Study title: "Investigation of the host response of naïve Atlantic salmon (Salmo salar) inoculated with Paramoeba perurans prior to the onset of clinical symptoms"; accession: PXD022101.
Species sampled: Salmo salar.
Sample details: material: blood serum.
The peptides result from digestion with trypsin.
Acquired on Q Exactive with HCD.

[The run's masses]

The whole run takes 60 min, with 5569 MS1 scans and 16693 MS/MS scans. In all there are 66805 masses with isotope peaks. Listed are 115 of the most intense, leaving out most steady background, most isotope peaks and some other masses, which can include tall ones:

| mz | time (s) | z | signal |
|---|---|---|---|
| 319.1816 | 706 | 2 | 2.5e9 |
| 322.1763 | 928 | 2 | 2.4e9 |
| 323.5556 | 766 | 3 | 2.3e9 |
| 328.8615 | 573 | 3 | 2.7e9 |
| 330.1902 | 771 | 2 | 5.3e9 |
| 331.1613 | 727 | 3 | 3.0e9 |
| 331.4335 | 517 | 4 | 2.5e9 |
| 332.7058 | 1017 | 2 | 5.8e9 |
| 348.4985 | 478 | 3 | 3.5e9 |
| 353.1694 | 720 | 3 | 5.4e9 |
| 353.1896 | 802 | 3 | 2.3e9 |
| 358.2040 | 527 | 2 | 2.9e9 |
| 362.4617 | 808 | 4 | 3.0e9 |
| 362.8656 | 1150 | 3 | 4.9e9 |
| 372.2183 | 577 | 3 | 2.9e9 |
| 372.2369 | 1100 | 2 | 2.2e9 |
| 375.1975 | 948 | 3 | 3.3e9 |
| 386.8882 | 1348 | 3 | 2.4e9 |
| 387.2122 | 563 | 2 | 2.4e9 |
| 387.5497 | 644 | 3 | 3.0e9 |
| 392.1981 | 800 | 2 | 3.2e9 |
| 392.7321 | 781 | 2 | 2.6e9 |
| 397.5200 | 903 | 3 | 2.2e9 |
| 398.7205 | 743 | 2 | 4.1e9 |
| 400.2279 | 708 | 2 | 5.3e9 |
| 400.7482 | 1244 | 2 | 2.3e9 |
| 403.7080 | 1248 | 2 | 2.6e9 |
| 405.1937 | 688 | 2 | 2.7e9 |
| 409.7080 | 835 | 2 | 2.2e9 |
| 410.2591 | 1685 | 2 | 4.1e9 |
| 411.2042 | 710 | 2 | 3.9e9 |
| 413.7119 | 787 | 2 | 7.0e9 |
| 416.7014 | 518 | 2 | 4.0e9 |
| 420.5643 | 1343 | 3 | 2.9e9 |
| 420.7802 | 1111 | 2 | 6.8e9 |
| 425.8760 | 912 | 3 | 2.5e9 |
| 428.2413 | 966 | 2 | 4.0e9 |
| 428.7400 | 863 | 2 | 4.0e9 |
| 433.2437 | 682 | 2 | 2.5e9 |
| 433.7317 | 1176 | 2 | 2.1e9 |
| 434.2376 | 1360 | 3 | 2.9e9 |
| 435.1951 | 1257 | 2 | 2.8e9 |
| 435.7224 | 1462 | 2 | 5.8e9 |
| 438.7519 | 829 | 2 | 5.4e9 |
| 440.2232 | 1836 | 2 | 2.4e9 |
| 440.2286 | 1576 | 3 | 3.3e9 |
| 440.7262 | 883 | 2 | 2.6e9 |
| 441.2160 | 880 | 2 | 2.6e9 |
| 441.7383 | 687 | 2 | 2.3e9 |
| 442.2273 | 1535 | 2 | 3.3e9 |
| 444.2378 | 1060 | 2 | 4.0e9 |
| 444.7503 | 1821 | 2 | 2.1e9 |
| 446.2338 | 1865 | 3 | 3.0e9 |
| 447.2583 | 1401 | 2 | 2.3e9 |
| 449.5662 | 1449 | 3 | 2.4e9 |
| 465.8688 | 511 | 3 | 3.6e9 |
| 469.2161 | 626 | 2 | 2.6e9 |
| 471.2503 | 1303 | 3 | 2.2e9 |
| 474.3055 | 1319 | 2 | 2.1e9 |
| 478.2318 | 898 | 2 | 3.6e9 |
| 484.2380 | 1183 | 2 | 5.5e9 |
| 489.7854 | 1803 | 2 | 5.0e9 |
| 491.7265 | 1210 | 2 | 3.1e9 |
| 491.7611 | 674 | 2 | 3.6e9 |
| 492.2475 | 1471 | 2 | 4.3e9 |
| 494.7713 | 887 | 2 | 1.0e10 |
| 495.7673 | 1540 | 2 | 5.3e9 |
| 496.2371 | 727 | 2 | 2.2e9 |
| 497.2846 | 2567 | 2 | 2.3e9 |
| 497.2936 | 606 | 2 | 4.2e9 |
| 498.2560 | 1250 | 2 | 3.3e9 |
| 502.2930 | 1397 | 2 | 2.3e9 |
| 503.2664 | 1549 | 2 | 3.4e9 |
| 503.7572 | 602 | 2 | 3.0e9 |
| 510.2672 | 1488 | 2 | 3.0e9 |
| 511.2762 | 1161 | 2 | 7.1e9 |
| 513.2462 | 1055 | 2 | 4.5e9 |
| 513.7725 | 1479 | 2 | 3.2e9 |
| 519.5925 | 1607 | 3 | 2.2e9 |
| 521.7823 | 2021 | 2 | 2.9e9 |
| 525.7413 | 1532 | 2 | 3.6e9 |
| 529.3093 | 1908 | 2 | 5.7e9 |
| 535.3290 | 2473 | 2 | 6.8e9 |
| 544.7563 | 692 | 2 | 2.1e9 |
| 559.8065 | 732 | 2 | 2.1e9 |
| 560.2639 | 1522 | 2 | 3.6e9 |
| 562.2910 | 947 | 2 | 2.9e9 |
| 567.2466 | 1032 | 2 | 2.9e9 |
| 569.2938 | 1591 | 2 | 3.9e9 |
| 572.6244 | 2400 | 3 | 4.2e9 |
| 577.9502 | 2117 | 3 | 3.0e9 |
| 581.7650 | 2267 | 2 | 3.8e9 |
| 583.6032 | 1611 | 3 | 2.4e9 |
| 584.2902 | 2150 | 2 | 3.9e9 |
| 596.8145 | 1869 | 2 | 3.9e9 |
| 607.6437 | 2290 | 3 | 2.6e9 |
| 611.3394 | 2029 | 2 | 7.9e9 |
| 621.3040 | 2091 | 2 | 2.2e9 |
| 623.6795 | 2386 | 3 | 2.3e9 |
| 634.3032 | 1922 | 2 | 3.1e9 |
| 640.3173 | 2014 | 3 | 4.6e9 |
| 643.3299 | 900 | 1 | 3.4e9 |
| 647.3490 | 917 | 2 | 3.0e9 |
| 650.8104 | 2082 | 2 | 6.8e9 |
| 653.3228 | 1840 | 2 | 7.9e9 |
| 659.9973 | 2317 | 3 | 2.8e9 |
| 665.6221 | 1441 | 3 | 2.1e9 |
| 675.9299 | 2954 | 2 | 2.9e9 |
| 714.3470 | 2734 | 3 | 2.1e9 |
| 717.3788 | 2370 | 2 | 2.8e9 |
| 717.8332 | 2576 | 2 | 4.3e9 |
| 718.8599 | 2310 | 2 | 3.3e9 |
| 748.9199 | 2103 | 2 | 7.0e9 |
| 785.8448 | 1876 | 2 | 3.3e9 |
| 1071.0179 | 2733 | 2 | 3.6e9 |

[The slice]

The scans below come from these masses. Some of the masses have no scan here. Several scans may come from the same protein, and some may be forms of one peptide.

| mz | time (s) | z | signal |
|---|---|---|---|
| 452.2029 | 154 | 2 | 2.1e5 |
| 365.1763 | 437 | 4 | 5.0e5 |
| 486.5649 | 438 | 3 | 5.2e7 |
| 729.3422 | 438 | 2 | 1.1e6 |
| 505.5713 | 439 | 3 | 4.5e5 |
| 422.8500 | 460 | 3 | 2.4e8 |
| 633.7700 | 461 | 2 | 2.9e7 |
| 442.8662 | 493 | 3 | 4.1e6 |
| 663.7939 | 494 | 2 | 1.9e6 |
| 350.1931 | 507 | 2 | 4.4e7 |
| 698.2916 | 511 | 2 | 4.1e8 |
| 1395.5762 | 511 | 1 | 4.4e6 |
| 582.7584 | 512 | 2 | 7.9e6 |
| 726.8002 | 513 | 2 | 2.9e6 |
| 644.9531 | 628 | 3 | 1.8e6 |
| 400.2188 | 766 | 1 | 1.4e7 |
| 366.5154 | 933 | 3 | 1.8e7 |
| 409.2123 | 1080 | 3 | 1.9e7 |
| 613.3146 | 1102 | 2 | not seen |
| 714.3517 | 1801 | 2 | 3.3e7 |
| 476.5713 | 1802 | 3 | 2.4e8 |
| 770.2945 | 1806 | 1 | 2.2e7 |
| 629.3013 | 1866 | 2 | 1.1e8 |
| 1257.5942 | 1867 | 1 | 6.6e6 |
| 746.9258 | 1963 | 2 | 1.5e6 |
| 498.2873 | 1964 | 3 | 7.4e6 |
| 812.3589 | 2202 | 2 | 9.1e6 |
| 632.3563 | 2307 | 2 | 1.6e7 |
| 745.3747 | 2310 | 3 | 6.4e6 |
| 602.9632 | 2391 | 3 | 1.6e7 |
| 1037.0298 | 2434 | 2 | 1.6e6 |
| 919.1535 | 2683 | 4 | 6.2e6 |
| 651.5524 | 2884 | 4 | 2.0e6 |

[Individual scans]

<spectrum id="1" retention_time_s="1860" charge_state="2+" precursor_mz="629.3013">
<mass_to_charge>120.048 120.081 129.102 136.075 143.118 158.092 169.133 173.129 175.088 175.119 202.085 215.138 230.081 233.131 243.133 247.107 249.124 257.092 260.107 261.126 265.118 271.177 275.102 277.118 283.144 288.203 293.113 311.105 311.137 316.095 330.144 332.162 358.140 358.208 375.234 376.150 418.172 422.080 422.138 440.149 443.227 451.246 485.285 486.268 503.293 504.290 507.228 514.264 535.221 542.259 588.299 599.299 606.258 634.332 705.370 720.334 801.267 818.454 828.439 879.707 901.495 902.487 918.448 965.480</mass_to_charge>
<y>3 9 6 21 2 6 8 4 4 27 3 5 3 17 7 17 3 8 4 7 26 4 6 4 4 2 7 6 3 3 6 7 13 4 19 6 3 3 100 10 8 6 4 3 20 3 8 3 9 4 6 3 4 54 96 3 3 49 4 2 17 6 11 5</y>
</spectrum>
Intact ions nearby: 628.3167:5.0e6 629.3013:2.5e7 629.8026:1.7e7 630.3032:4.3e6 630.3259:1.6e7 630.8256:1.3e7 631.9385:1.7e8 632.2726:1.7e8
Candidate: EYM(+15.99)IAMQSLR (confidence 99%)
From: Serotransferrin-1 (tf1, P80426) (or a close relative)
Fragment ions:
136.075 Imm-Y
158.092 y1-NH3
175.119 y1
233.131 int(M(+15.99)I-CO)
260.107 int(MQ)
261.126 int(M(+15.99)I)
265.118 a2
271.177 y2-NH3
275.102 b2-H2O
288.203 y2
293.113 b2
311.105 int(YM(+15.99))
332.162 int(M(+15.99)IA)
358.208 y3-NH3
375.234 y3
376.150 b3-CH4SO
418.172 int(AMQS)
422.138 b3-H2O
440.149 b3
485.285 y4-H2O
486.268 y4-NH3
503.293 y4
535.221 b4-H2O
606.258 b5-H2O
634.332 y5
705.370 y6
818.454 y7
901.495 y8-CH4SO

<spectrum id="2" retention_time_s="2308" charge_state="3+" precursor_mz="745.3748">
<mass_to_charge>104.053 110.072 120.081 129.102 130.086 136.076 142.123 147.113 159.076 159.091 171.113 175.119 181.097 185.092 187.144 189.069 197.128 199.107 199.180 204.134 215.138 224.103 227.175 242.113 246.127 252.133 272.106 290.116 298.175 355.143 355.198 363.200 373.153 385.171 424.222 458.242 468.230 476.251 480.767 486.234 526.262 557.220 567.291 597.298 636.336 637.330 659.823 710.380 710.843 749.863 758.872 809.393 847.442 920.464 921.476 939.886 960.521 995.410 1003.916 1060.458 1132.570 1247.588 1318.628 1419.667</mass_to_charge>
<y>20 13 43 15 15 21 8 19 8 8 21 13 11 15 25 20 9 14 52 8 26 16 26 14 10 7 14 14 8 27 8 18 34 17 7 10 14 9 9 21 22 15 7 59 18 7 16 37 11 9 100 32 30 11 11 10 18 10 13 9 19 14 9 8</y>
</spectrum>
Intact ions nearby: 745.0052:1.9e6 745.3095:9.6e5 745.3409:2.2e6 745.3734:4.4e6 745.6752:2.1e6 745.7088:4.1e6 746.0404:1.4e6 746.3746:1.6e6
Candidate: MGTTILTPTADGDLHIAYTSR (confidence 99%)
From: Lipocalin (LIPO, B5XB90)
Fragment ions:
104.053 Imm-M
110.072 Imm-H
136.076 Imm-Y
159.076 int(GT)
171.113 int(TP-CO)
175.119 y1
181.097 int(TP-H2O)
187.144 int(TI-CO)
189.069 b2
197.128 int(TI-H2O)
199.107 int(TP)
199.180 int(IL-CO)
215.138 int(TI)
227.175 int(IL)
272.106 b3-H2O
290.116 b3
363.200 y3
373.153 b4-H2O
385.171 int(PTAD)
424.222 y7 2+
480.767 y8 2+
486.234 b5-H2O
526.262 y4
557.220 int(PTADGD)
597.298 y5
659.823 y12 2+
710.380 y6
749.863 y14-H2O 2+
758.872 y14 2+
809.393 y15 2+
847.442 y7
960.521 y8
1132.570 y10
1247.588 y11
1318.628 y12
1419.667 y13

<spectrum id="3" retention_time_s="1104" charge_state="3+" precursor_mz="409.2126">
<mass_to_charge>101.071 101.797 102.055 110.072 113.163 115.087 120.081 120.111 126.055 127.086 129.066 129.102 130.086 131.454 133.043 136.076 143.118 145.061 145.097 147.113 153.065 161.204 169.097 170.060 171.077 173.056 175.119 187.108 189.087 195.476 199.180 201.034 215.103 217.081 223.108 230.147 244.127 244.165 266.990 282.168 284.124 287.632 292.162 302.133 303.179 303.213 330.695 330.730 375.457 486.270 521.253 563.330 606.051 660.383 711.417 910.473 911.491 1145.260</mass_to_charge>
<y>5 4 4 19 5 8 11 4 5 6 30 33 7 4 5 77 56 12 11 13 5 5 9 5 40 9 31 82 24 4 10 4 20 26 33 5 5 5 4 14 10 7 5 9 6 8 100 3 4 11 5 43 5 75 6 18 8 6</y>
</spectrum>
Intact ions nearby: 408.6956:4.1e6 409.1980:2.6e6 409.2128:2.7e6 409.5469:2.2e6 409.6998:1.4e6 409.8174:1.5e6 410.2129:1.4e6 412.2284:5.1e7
Candidate: TDVSYPPYKR (confidence 99%)
From: Complement C1q subcomponent subunit C (C1QC, B5X3K9)
Fragment ions:
136.076 Imm-Y
169.097 int(VS-H2O)
175.119 y1
187.108 int(VS)
189.087 a2
215.103 int(DV)
217.081 b2
282.168 y4 2+
284.124 int(DVS-H2O)
302.133 int(DVS)
303.213 y2
330.695 y5 2+
486.270 int(PPYK)
563.330 y4
660.383 y5
910.473 y7

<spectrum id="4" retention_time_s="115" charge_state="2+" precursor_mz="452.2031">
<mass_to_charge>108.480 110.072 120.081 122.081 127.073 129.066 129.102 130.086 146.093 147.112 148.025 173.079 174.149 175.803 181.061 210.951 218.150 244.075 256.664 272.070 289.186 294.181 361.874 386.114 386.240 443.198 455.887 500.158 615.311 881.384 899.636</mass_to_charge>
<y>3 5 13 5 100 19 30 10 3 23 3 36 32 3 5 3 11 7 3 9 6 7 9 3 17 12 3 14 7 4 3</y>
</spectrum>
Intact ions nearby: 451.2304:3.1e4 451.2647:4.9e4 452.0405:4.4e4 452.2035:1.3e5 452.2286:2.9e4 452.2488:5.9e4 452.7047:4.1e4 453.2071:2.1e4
Candidate: QC(+57.02)DNPAAK (confidence 99%)
From: Properdin (LOC106566833, A0A1S3LII4)
Fragment ions:
129.102 y1-H2O
130.086 y1-NH3
147.112 y1
218.150 y2
272.070 b2-NH3
289.186 y3
386.114 b3-H2O
386.240 y4
443.198 precursor-H2O 2+
500.158 b4-H2O
615.311 y6

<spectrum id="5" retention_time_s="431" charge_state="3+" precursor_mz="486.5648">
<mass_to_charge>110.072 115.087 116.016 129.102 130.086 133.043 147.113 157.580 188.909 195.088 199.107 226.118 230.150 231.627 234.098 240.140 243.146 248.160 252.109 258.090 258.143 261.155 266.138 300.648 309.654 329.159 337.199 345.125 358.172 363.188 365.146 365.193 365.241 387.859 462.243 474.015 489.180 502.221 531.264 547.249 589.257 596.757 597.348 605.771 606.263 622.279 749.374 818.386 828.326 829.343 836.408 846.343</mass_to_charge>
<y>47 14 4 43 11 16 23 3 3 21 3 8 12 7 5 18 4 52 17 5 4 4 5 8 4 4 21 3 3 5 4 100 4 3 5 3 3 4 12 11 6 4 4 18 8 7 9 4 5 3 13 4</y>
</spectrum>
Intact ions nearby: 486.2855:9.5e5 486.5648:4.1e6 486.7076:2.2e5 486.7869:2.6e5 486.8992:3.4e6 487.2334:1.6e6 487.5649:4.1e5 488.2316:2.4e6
Candidate: HGGLPC(+57.02)SGSNKDTK (confidence 99%)
From: Properdin (LOC106566833, A0A1S3LII4)
Fragment ions:
110.072 Imm-H
129.102 y1-H2O
130.086 y1-NH3
133.043 Imm-C(cam)
147.113 y1
195.088 b2
230.150 y2-H2O
231.627 b5 2+
234.098 b3-H2O
243.146 int(NK)
248.160 y2
252.109 b3
258.090 int(PC(+57.02))
337.199 a4
345.125 int(PC(+57.02)S)
358.172 int(NKD)
363.188 y3
365.193 b4
462.243 b5
547.249 y10 2+
596.757 b12-H2O 2+
605.771 b12 2+
622.279 b6
749.374 y7
818.386 y8-H2O
836.408 y8

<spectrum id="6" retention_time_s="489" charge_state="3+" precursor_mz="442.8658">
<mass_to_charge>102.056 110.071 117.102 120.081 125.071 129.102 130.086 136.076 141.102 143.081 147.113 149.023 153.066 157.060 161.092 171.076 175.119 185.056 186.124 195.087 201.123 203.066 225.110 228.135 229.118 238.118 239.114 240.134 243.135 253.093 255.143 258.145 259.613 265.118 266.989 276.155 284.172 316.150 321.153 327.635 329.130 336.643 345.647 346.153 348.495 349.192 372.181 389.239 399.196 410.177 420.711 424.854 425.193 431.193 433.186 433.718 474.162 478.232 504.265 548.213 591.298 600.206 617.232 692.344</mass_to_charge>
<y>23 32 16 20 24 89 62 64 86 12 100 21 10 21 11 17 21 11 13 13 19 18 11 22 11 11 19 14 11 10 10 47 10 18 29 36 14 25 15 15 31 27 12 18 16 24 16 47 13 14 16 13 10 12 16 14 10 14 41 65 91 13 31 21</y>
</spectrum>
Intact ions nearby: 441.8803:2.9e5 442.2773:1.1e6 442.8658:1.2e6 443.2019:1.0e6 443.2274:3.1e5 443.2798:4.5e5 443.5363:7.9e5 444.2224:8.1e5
Candidate: K(+57.02)C(+57.02)SDSTSDLEK (confidence 50%); or (+57.02)-KC(+57.02)SDSTSDLEK (confidence 40%)
Too few site-determining ions to place the modification firmly.
From: Serotransferrin-1 (tf1, P80426) (or a close relative)
Fragment ions (best match):
102.056 Imm-E
129.102 y1-H2O
130.086 y1-NH3
147.113 y1
258.145 y2-H2O
276.155 y2
316.150 int(SDL)
329.130 b2-NH3
346.153 b2
389.239 y3
433.186 b3
504.265 y4
548.213 b4
591.298 y5
617.232 b5-H2O
692.344 y6

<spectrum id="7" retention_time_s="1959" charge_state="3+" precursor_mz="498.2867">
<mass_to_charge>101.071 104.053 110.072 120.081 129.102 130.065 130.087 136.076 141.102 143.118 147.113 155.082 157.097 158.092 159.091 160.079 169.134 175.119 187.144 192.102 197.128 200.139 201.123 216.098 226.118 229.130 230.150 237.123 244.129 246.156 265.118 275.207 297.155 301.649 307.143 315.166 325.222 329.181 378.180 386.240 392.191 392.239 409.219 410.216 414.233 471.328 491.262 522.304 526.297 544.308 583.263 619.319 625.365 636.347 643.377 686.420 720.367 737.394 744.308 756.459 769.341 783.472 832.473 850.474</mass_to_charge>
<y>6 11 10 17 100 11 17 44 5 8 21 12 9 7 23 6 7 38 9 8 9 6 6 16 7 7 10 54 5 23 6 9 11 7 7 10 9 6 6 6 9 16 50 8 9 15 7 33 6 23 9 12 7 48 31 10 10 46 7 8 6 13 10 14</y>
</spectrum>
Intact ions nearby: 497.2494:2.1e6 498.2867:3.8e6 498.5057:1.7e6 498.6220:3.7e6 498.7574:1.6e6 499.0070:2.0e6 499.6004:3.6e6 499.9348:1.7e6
Candidate: TKGVSAVLTNLYAR (confidence 98%)
From: Lipocalin (LIPO, B5XB90)
Fragment ions:
129.102 int(GV-CO)
136.076 Imm-Y
157.097 int(GV)
158.092 y1-NH3
175.119 y1
216.098 int(TN)
226.118 int(GVS-H2O)
229.130 y2-NH3
230.150 b2
244.129 int(GVS)
246.156 y2
315.166 int(GVSA)
329.181 int(LTN)
386.240 b4
392.191 y3-NH3
409.219 y3
522.304 y4
526.297 b6-H2O
544.308 b6
619.319 y5-NH3
625.365 b7-H2O
636.347 y5
643.377 b7
720.367 y6-NH3
737.394 y6
756.459 b8
832.473 y7-H2O
850.474 y7

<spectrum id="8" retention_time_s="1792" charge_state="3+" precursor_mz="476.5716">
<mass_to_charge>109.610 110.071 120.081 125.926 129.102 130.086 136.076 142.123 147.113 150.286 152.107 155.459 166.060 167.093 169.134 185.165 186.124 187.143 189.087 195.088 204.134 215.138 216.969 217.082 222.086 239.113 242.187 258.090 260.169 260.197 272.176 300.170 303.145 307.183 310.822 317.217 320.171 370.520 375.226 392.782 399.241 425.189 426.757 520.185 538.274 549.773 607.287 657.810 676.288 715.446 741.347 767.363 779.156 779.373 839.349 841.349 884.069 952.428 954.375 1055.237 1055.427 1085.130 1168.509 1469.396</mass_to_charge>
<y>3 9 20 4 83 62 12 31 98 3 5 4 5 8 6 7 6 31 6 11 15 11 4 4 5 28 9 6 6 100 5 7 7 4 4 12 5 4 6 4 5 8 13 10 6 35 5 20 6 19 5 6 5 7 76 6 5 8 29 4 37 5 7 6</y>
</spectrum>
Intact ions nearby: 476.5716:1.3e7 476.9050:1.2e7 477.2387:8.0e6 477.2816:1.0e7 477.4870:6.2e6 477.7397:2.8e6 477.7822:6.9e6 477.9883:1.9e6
Candidate: ITDYRPC(+57.02)FDIK (confidence 99%)
From: Properdin (LOC106566833, A0A1S3LII4)
Fragment ions:
120.081 Imm-F
129.102 y1-H2O
130.086 y1-NH3
136.076 Imm-Y
147.113 y1
187.143 a2
189.087 int(TD-CO)
215.138 b2
217.082 int(TD)
242.187 y2-H2O
258.090 int(PC(+57.02))
260.197 y2
320.171 int(YR)
375.226 y3
520.185 int(PC(+57.02)FD)
549.773 y8 2+
607.287 y9 2+
657.810 y10 2+
779.373 y6
1168.509 b9

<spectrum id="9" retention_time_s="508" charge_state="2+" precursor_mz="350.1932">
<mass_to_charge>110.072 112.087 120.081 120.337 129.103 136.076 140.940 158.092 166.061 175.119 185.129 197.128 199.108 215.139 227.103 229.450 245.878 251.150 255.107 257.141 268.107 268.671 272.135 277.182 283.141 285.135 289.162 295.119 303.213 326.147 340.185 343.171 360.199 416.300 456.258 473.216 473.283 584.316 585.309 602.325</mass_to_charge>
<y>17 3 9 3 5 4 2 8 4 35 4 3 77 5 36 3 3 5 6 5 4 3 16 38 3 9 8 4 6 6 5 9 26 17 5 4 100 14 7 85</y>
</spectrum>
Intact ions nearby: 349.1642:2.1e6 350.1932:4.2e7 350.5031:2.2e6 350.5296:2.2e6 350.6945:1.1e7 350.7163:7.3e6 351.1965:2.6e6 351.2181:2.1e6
Candidate: unknown

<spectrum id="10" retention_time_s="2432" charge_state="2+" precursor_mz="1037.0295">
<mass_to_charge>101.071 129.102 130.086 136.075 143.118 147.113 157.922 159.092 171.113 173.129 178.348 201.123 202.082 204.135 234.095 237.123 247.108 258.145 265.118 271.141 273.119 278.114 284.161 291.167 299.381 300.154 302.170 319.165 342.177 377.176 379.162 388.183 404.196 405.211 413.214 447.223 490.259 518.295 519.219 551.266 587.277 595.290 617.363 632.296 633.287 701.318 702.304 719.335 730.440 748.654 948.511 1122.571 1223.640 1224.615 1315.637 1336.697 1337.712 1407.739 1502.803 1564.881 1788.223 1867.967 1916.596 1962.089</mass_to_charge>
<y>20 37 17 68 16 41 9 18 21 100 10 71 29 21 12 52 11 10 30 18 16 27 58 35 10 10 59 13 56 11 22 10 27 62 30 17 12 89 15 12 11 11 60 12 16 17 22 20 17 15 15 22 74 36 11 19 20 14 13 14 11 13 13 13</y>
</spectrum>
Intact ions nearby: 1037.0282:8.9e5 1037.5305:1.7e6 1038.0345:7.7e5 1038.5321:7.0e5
Candidate: TVTYNSAITSSSMIVLNSGK (confidence 99%)
From: Complement C1q subcomponent subunit C (C1QC, B5X3K9)
Fragment ions:
129.102 y1-H2O
130.086 y1-NH3
136.075 Imm-Y
147.113 y1
173.129 a2
201.123 b2
202.082 int(NS)
204.135 y2
237.123 int(TY-CO)
247.108 int(TY-H2O)
265.118 int(TY)
273.119 int(NSA)
278.114 int(YN)
284.161 b3-H2O
291.167 y3
302.170 b3
379.162 int(TYN)
388.183 y4-NH3
405.211 y4
447.223 b4-H2O
518.295 y5
617.363 y6
719.335 b7-H2O
730.440 y7
948.511 y9
1122.571 y11
1223.640 y12
1336.697 y13
1407.739 y14

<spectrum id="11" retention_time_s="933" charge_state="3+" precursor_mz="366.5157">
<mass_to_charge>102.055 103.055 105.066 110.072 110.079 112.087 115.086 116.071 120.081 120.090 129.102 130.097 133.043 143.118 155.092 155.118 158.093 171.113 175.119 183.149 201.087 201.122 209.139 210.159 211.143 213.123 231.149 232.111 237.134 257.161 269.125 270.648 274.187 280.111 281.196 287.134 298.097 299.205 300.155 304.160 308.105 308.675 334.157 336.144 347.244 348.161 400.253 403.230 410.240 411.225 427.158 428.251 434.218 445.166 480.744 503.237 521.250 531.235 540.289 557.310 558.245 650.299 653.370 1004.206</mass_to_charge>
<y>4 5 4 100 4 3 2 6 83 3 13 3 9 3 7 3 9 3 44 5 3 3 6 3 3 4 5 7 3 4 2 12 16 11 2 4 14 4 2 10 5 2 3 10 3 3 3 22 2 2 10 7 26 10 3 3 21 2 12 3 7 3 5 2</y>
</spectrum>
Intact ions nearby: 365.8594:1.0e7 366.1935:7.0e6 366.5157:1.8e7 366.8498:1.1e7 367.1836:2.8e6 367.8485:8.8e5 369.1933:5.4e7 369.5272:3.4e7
Candidate: HC(+57.02)FLHVER (confidence 99%)
From: Vitamin K-dependent protein S (pros1, A0ABM3D9X1)
Fragment ions:
102.055 Imm-E
110.072 Imm-H
112.087 Imm-R-NH3
120.081 Imm-F
133.043 Imm-C(cam)
158.093 y1-NH3
175.119 y1
209.139 int(HV-CO)
237.134 int(HV)
270.648 y4 2+
280.111 int(C(+57.02)F-CO)
287.134 y2-NH3
298.097 b2
304.160 y2
308.105 int(C(+57.02)F)
348.161 b5 2+
403.230 y3
427.158 b3-H2O
445.166 b3
480.744 y7 2+
540.289 y4
558.245 b4
653.370 y5

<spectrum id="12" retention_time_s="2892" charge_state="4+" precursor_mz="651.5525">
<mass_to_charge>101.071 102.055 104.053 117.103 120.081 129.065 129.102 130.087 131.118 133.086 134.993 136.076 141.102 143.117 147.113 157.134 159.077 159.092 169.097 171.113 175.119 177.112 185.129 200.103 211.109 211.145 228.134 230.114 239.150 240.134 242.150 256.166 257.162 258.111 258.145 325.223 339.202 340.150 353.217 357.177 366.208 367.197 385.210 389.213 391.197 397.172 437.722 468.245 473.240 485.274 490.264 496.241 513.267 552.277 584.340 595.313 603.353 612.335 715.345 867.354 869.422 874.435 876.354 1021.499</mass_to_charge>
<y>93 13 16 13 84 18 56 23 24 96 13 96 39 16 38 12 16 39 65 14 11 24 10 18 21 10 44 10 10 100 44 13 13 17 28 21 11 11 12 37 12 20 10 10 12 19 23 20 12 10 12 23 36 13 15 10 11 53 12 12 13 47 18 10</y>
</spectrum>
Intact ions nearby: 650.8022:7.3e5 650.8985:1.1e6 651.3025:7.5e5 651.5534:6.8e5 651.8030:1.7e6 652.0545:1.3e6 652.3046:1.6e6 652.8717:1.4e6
Candidate: unidentified

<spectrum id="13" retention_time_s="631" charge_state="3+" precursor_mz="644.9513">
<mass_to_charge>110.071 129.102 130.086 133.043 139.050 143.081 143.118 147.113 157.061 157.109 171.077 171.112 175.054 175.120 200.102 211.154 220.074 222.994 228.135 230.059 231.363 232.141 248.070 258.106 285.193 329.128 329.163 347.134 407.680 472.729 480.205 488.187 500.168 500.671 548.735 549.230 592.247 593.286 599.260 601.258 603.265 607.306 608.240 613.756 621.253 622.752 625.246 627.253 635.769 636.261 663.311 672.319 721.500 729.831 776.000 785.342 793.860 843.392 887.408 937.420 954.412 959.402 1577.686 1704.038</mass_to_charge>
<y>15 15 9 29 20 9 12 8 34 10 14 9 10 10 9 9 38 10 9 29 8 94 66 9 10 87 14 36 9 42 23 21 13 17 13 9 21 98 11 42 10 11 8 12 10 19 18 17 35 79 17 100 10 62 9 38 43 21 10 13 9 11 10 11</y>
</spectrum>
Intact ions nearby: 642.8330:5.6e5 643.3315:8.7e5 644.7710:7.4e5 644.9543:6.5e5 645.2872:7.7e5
Candidate: C(+57.02)SVQDGTP(+15.99)GAP(+15.99)GTP(+15.99)GRDGR (confidence 70%)
From: Complement C1q subcomponent subunit C (C1QC, B5X3K9), if the peptide is right
Fragment ions:
133.043 a1
143.081 int(P(+15.99)G-CO)
157.109 y1-H2O
171.077 int(P(+15.99)G)
175.120 y1
220.074 a2
228.135 int(VQ)
230.059 b2-H2O
232.141 y2
248.070 b2
329.128 b3-H2O
329.163 y3-H2O
347.134 b3
472.729 y9 2+
593.286 y12 2+
663.311 y14-H2O 2+
672.319 y14 2+
729.831 y15 2+
785.342 b16-NH3 2+
793.860 b16 2+
843.392 y17 2+

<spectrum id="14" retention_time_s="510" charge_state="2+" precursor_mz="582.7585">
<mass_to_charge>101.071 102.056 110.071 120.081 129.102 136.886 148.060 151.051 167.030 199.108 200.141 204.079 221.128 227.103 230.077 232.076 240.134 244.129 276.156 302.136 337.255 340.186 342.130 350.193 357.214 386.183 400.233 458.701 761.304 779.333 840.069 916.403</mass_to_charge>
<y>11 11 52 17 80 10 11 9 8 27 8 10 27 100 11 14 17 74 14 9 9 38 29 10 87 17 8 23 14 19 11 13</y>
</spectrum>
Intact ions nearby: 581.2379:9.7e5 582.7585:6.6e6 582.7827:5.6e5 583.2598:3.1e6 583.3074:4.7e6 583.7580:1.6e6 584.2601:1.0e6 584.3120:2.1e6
Candidate: TFHSC(+57.02)QQKE (confidence 99%)
From: Serotransferrin-1 (tf1, P80426) (or a close relative)
Fragment ions:
101.071 Imm-Q
102.056 Imm-E
110.071 Imm-H
120.081 Imm-F
148.060 y1
221.128 a2
276.156 y2
386.183 b3
458.701 y7 2+
761.304 b6
779.333 y6
916.403 y7

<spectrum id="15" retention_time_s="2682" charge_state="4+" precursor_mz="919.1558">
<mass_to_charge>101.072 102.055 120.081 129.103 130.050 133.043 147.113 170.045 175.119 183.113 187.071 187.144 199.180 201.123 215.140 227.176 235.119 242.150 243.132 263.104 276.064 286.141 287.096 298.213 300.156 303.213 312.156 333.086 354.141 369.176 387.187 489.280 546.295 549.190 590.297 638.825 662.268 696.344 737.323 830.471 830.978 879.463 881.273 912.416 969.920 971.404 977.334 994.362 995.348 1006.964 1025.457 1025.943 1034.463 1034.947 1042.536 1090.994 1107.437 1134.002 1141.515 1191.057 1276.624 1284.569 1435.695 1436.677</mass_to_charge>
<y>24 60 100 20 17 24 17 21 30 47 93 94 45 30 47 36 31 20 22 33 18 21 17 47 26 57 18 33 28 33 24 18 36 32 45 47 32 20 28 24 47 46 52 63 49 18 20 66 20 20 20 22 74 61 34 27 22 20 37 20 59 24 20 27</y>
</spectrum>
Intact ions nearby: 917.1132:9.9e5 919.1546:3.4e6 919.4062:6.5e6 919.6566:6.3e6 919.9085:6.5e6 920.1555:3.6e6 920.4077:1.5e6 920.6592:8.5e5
Candidate: FDNGDC(+57.02)GDLLGEVTIEDC(+57.02)C(+57.02)LNPHYGYIGADRK (confidence 99%)
From: Properdin (LOC106566833, A0A1S3LII4)
Fragment ions:
102.055 Imm-E
120.081 Imm-F
129.103 y1-H2O
133.043 Imm-C(cam)
147.113 y1
183.113 int(VT-H2O)
187.071 int(GE)
187.144 int(TI-CO)
199.180 int(LL-CO)
201.123 int(VT)
215.140 int(TI)
227.176 int(LL)
235.119 int(PH)
242.150 int(IGA)
243.132 int(IE)
263.104 b2
276.064 int(DC(+57.02))
286.141 int(GDL)
287.096 int(DNG)
300.156 int(LGE)
303.213 y2
333.086 int(GDC(+57.02))
387.187 int(GEVT)
489.280 y4
546.295 y5
549.190 b5
590.297 y10 2+
638.825 y11 2+
879.463 y8
881.273 b8
912.416 y15 2+
969.920 y16 2+
977.334 b9-NH3
994.362 b9
1025.457 y17-H2O 2+
1025.943 y17-NH3 2+
1034.463 y17 2+
1042.536 y9
1090.994 y18 2+
1107.437 b10
1141.515 y19 2+
1191.057 y20 2+
1276.624 y11

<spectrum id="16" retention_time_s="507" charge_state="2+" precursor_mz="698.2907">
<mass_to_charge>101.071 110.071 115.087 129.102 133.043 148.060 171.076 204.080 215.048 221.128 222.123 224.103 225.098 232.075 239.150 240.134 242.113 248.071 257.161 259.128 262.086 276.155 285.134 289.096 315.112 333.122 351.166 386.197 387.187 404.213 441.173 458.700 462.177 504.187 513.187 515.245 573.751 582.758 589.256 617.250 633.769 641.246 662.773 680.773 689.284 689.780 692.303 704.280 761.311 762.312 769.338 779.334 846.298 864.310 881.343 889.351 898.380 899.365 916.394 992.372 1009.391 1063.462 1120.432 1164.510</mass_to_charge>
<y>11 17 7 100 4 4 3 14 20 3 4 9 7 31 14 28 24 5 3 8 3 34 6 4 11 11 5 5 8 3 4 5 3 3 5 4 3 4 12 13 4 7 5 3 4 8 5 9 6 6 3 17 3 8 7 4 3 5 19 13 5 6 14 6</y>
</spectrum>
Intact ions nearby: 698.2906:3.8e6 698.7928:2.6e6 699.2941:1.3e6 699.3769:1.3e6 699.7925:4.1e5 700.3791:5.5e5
Against scan 14, the neutral mass is about 231.06 Da heavier. The two peak together, so the shorter may have broken off the longer in the ion source. Recurring here: that scan's y1, y2, y6, y7 and y7 2+. Shifted by that mass: that scan's b3 to 617.250 (b5 here), b6 to 992.372 (b8 here).
Candidate: AC(+57.02)TFHSC(+57.02)QQKE (confidence 99%)
From: Serotransferrin-1 (tf1, P80426) (or a close relative)
Fragment ions:
101.071 Imm-Q
110.071 Imm-H
133.043 Imm-C(cam)
148.060 y1
204.080 a2
225.098 int(HS)
232.075 b2
248.071 int(SC(+57.02))
257.161 int(QK)
259.128 y2-NH3
262.086 int(C(+57.02)T)
276.155 y2
285.134 int(FH)
289.096 int(C(+57.02)Q)
315.112 b3-H2O
333.122 b3
387.187 y3-NH3
404.213 y3
458.700 y7 2+
462.177 b4-H2O
504.187 int(SC(+57.02)QQ)
513.187 int(HSC(+57.02)Q)
515.245 y4-NH3
573.751 y9-H2O 2+
582.758 y9 2+
589.256 a5
617.250 b5
662.773 y10 2+
689.284 precursor-H2O 2+
689.780 precursor-NH3 2+
692.303 y5
704.280 b6
762.312 y6-NH3
779.334 y6
846.298 b7-H2O
864.310 b7
898.380 y7-H2O
899.365 y7-NH3
916.394 y7
992.372 b8
1063.462 y8
1120.432 b9
1164.510 y9

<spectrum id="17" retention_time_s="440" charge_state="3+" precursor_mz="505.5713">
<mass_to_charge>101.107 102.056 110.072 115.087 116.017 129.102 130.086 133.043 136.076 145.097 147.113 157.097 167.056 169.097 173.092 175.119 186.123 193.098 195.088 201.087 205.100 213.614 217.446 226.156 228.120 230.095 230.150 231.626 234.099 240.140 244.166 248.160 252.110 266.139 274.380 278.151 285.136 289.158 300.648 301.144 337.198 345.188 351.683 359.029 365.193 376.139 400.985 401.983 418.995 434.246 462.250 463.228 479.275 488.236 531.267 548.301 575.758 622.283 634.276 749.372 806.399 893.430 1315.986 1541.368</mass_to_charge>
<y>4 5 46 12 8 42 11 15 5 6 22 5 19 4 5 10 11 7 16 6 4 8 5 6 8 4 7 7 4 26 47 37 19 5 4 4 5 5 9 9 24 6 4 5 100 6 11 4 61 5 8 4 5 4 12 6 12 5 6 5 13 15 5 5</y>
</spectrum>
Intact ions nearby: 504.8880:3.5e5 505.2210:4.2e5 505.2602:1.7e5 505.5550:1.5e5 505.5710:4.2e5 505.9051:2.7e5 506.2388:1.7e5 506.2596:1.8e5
Relative to scan 5, the neutral mass is about 57.02 Da heavier. Recurring here: that scan's b2, b3, b4, b5, b5 2+, b6, y1 and y2. Moved by the same mass, divided by the ion's charge: that scan's b12 2+ to 634.276, y7 to 806.399, y8 to 893.430, y10 2+ to 575.758.
Candidate: HGGLPC(+57.02)SGSNK(+57.02)DTK (confidence 70%)
From: Properdin (LOC106566833, A0A1S3LII4), if the peptide is right
Fragment ions:
101.107 Imm-K
110.072 Imm-H
129.102 y1-H2O
130.086 y1-NH3
133.043 Imm-C(cam)
147.113 y1
173.092 y3-H2O 2+
195.088 b2
230.150 y2-H2O
231.626 b5 2+
234.099 b3-H2O
248.160 y2
252.110 b3
266.139 y4-NH3 2+
337.198 a4
365.193 b4
462.250 b5
548.301 y4
575.758 y10 2+
622.283 b6
634.276 b12 2+
749.372 y6
806.399 y7
893.430 y8

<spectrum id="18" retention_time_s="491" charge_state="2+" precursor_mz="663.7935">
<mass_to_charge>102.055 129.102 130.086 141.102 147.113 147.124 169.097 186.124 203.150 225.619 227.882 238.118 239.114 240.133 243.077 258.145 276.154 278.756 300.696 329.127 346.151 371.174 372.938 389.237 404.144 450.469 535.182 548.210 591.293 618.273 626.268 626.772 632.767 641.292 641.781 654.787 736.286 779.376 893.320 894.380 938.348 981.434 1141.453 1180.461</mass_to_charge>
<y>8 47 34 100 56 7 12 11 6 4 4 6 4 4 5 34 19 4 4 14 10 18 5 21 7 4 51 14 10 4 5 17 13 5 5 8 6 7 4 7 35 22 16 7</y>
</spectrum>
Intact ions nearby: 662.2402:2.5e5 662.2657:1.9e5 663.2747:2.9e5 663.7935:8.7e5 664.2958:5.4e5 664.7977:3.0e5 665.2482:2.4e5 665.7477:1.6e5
Candidate: K(+57.02)C(+57.02)SDSTSDLEK (confidence 65%); or (+57.02)-KC(+57.02)SDSTSDLEK (confidence 25%)
Too few site-determining ions to place the modification firmly.
From: Serotransferrin-1 (tf1, P80426) (or a close relative)
Fragment ions (best match):
102.055 Imm-E
129.102 y1-H2O
130.086 y1-NH3
147.113 y1
258.145 y2-H2O
276.154 y2
329.127 b2-NH3
346.151 b2
389.237 y3
548.210 b4
591.293 y5
654.787 precursor-H2O 2+
736.286 b6
779.376 y7
938.348 b8
981.434 y9
1141.453 y10
1180.461 b10

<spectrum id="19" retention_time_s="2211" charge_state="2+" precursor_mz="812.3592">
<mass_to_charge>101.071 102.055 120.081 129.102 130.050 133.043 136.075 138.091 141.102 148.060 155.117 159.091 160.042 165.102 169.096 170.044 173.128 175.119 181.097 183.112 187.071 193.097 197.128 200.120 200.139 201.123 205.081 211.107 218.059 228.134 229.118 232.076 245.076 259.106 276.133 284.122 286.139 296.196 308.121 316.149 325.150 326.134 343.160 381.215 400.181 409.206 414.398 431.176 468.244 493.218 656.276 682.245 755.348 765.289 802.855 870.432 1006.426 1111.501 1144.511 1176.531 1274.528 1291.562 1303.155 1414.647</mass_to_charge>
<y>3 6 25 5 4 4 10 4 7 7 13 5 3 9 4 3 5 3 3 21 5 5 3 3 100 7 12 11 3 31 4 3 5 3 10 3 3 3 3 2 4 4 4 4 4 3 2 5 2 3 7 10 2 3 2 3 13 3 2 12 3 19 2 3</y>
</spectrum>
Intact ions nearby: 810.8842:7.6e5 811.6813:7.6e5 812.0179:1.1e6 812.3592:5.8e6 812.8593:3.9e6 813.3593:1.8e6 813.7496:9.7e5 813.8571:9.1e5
Candidate: no confident match

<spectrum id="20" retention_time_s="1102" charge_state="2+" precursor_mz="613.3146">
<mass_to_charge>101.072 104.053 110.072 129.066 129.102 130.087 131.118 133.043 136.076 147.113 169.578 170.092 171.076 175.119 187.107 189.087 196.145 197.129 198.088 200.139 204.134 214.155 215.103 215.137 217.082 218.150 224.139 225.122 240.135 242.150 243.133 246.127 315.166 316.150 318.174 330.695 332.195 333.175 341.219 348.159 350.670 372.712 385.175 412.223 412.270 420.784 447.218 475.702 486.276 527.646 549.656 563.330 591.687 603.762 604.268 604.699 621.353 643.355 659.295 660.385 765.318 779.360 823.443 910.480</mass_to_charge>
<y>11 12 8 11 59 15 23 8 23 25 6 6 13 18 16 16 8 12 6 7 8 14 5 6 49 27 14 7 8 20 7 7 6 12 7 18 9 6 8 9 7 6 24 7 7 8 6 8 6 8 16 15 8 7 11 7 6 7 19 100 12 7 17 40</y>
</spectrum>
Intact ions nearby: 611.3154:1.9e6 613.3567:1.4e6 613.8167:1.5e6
Same neutral mass as scan 3, at another charge and at about the same time. Shared peaks include scan 3's b2, y1, y4, y5, y5 2+ and y7.
Candidate: TDVSYPPYKR (confidence 99%)
From: Complement C1q subcomponent subunit C (C1QC, B5X3K9)
Fragment ions:
136.076 Imm-Y
175.119 y1
189.087 a2
217.082 b2
316.150 b3
330.695 y5 2+
385.175 b4-H2O
412.223 y6 2+
563.330 y4
643.355 y5-NH3
660.385 y5
823.443 y6
910.480 y7

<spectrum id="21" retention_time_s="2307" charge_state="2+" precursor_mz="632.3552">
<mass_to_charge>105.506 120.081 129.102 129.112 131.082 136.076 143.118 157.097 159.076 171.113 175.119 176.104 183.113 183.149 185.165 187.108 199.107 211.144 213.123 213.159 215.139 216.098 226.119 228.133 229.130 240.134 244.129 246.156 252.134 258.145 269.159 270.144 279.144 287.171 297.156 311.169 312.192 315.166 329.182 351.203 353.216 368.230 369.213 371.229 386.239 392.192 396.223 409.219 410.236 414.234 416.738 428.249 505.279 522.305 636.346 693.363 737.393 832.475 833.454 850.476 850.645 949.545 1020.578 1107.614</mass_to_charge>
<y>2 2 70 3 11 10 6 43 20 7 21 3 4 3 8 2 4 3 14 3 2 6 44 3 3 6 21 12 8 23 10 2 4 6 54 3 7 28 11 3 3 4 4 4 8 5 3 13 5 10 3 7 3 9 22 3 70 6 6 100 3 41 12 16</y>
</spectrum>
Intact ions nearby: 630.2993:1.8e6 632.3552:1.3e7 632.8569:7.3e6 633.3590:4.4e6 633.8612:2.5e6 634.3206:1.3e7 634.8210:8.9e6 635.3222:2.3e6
Relative to scan 7, the neutral mass is about 229.14 Da lighter. The peaks in common include scan 7's y1, y2, y3, y4, y5, y6 and y7. Shifted by that mass: that scan's b4 to 157.097 (b2 here), b6 to 315.166 (b4 here), b7 to 414.234 (b5 here).
Candidate: GVSAVLTNLYAR (confidence 99%)
From: Lipocalin (LIPO, B5XB90)
Fragment ions:
129.102 a2
129.112 Imm-R
131.082 int(SA-CO)
136.076 Imm-Y
143.118 int(AV-CO)
157.097 b2
159.076 int(SA)
171.113 int(AV)
175.119 y1
185.165 int(VL-CO)
187.108 int(VS)
213.159 int(VL)
215.139 int(LT)
216.098 int(TN)
226.119 b3-H2O
228.133 int(NL)
229.130 y2-NH3
240.134 int(VSA-H2O)
244.129 b3
246.156 y2
258.145 int(VSA)
287.171 a4
297.156 b4-H2O
311.169 int(LTN-H2O)
315.166 b4
329.182 int(LTN)
371.229 int(SAVL)
386.239 a5
392.192 y3-NH3
396.223 b5-H2O
409.219 y3
414.234 b5
416.738 y7-H2O 2+
428.249 int(VLTN)
505.279 y4-NH3
522.305 y4
636.346 y5
737.393 y6
833.454 y7-NH3
850.476 y7
949.545 y8
1020.578 y9
1107.614 y10

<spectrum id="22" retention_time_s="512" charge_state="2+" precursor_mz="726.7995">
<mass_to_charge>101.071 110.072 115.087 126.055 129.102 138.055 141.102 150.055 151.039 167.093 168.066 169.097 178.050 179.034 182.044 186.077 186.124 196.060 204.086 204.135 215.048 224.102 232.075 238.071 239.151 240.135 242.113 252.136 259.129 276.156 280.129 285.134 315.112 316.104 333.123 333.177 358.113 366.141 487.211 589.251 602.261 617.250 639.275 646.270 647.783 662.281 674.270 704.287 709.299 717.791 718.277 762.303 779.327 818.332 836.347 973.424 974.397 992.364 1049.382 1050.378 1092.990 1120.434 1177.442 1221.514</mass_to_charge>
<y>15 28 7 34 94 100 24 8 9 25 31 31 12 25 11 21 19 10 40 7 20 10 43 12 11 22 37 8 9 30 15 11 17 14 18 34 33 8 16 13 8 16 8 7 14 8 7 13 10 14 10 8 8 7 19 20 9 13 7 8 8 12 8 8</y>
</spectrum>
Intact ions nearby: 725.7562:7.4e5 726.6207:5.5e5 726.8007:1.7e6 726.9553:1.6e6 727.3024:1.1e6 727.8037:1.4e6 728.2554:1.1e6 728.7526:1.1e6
Compared with scan 16, this peptide measures about 57.02 Da heavier. The peaks in common include scan 16's b2, b3, b5, b6, b8 and b9. Shifted by that mass, divided by the ion's charge: scan 16's y2 to 333.177, y6 to 836.347, y7 to 973.424, y7 2+ to 487.211, y9 to 1221.514.
Candidate: AC(+57.02)TFHSC(+57.02)QQK(+57.02)E (confidence 55%); or AC(+57.02)TFH(+57.02)SC(+57.02)QQKE (confidence 15%)
Too few site-determining ions to place the modification firmly.
From: Serotransferrin-1 (tf1, P80426) (or a close relative), if the peptide is right
Fragment ions (best match):
101.071 Imm-Q
110.072 Imm-H
232.075 b2
315.112 b3-H2O
333.123 b3
333.177 y2
487.211 y7 2+
589.251 a5
602.261 y9-H2O 2+
617.250 b5
704.287 b6
717.791 precursor-H2O 2+
718.277 precursor-NH3 2+
818.332 y6-H2O
836.347 y6
973.424 y7
992.364 b8
1120.434 b9
1221.514 y9

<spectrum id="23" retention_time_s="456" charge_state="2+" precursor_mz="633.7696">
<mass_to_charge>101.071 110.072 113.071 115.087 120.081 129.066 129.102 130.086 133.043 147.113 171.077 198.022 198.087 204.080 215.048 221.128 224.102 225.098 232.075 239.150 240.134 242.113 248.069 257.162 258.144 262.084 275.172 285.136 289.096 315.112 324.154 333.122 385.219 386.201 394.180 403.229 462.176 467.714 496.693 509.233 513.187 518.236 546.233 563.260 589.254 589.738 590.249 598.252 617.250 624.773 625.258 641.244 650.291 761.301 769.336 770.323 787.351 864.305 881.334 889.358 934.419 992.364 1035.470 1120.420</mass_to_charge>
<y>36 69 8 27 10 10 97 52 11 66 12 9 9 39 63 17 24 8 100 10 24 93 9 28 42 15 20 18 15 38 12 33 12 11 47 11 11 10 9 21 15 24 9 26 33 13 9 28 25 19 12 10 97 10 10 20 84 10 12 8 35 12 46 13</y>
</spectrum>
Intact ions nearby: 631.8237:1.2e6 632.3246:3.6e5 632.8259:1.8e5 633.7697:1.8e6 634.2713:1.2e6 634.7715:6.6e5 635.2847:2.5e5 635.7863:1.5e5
Against scan 16, the neutral mass is about 129.04 Da lighter. The peaks in common include scan 16's b2, b3, b5, b7, b8 and b9. Moved by the same mass: that scan's y2 to 147.113 (y1 here), y3 to 275.172 (y2 here), y5 to 563.260 (y4 here), y6 to 650.291 (y5 here), y7 to 787.351 (y6 here).
Candidate: AC(+57.02)TFHSC(+57.02)QQK (confidence 99%)
From: Serotransferrin-1 (tf1, P80426) (or a close relative)
Fragment ions:
101.071 Imm-Q
110.072 Imm-H
120.081 Imm-F
129.102 y1-H2O
130.086 y1-NH3
133.043 Imm-C(cam)
147.113 y1
204.080 a2
225.098 int(HS)
232.075 b2
248.069 int(SC(+57.02))
257.162 y2-H2O
258.144 y2-NH3
262.084 int(C(+57.02)T)
275.172 y2
285.136 int(FH)
289.096 int(C(+57.02)Q)
315.112 b3-H2O
333.122 b3
385.219 y3-H2O
386.201 y3-NH3
394.180 y6 2+
403.229 y3
462.176 b4-H2O
467.714 y7 2+
496.693 b8 2+
509.233 y8-H2O 2+
513.187 int(HSC(+57.02)Q)
518.236 y8 2+
546.233 y4-NH3
563.260 y4
589.254 a5
589.738 y9-NH3 2+
598.252 y9 2+
617.250 b5
625.258 precursor-NH3 2+
650.291 y5
769.336 y6-H2O
770.323 y6-NH3
787.351 y6
864.305 b7
934.419 y7
992.364 b8
1035.470 y8
1120.420 b9

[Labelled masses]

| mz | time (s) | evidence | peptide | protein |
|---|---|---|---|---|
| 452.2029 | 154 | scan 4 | QC(+57.02)DNPAAK | Properdin (A0A1S3LII4) |
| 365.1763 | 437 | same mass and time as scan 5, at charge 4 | HGGLPC(+57.02)SGSNKDTK | Properdin (A0A1S3LII4) |
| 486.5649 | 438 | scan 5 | HGGLPC(+57.02)SGSNKDTK | Properdin (A0A1S3LII4) |
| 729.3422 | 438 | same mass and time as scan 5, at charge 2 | HGGLPC(+57.02)SGSNKDTK | Properdin (A0A1S3LII4) |
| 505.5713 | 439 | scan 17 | HGGLPC(+57.02)SGSNK(+57.02)DTK (uncertain) | Properdin (A0A1S3LII4), if the peptide is right |
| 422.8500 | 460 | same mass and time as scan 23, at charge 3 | AC(+57.02)TFHSC(+57.02)QQK | tf1 (or a close relative) |
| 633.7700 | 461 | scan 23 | AC(+57.02)TFHSC(+57.02)QQK | tf1 (or a close relative) |
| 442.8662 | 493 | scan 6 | K(+57.02)C(+57.02)SDSTSDLEK (site uncertain) | tf1 (or a close relative) |
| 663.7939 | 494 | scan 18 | K(+57.02)C(+57.02)SDSTSDLEK (site uncertain) | tf1 (or a close relative) |
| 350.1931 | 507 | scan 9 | not assigned | - |
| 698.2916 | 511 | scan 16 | AC(+57.02)TFHSC(+57.02)QQKE | tf1 (or a close relative) |
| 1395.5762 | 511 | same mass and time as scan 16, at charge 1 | AC(+57.02)TFHSC(+57.02)QQKE | tf1 (or a close relative) |
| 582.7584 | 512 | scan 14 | TFHSC(+57.02)QQKE | tf1 (or a close relative) |
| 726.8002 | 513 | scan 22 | AC(+57.02)TFHSC(+57.02)QQK(+57.02)E (uncertain) | tf1 (or a close relative), if the peptide is right |
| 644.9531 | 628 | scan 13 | C(+57.02)SVQDGTP(+15.99)GAP(+15.99)GTP(+15.99)GRDGR (uncertain) | C1QC, if the peptide is right |
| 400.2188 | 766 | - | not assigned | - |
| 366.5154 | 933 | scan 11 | HC(+57.02)FLHVER | pros1 |
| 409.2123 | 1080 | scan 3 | TDVSYPPYKR | C1QC |
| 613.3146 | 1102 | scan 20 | TDVSYPPYKR | C1QC |
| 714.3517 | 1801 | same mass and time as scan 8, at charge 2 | ITDYRPC(+57.02)FDIK | Properdin (A0A1S3LII4) |
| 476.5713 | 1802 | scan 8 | ITDYRPC(+57.02)FDIK | Properdin (A0A1S3LII4) |
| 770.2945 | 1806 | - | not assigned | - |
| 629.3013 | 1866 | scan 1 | EYM(+15.99)IAMQSLR | tf1 (or a close relative) |
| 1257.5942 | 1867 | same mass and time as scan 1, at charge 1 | EYM(+15.99)IAMQSLR | tf1 (or a close relative) |
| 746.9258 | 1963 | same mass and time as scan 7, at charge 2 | TKGVSAVLTNLYAR | LIPO |
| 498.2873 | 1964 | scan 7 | TKGVSAVLTNLYAR | LIPO |
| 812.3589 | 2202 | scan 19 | not assigned | - |
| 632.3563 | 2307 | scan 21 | GVSAVLTNLYAR | LIPO |
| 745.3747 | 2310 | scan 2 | MGTTILTPTADGDLHIAYTSR | LIPO |
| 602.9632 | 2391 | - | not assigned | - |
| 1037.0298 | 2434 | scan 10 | TVTYNSAITSSSMIVLNSGK | C1QC |
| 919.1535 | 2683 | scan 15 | FDNGDC(+57.02)GDLLGEVTIEDC(+57.02)C(+57.02)LNPHYGYIGADRK | Properdin (A0A1S3LII4) |
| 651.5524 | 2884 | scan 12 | not assigned | - |

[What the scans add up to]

- Scans 1, 6, 14, 16, 18 and 23: 5 peptides of Serotransferrin-1 (tf1, P80426). These scans cover residues 659-690 of its 690 residues. Each could also come from a close relative. Scan 22 may belong here too.
- Scans 2, 7 and 21: 3 peptides of Lipocalin (LIPO, B5XB90). These scans cover residues 58-78 and 130-143 of its 181 residues.
- Scans 3, 10 and 20: 2 peptides of Complement C1q subcomponent subunit C (C1QC, B5X3K9). These scans cover residues 121-150 of its 247 residues. Scan 13 may belong here too.
- Scans 4, 5, 8 and 15: 4 peptides of Properdin (LOC106566833, A0A1S3LII4). These scans cover residues 29-60, 275-296 and 355-365 of its 447 residues. Scan 17 may belong here too.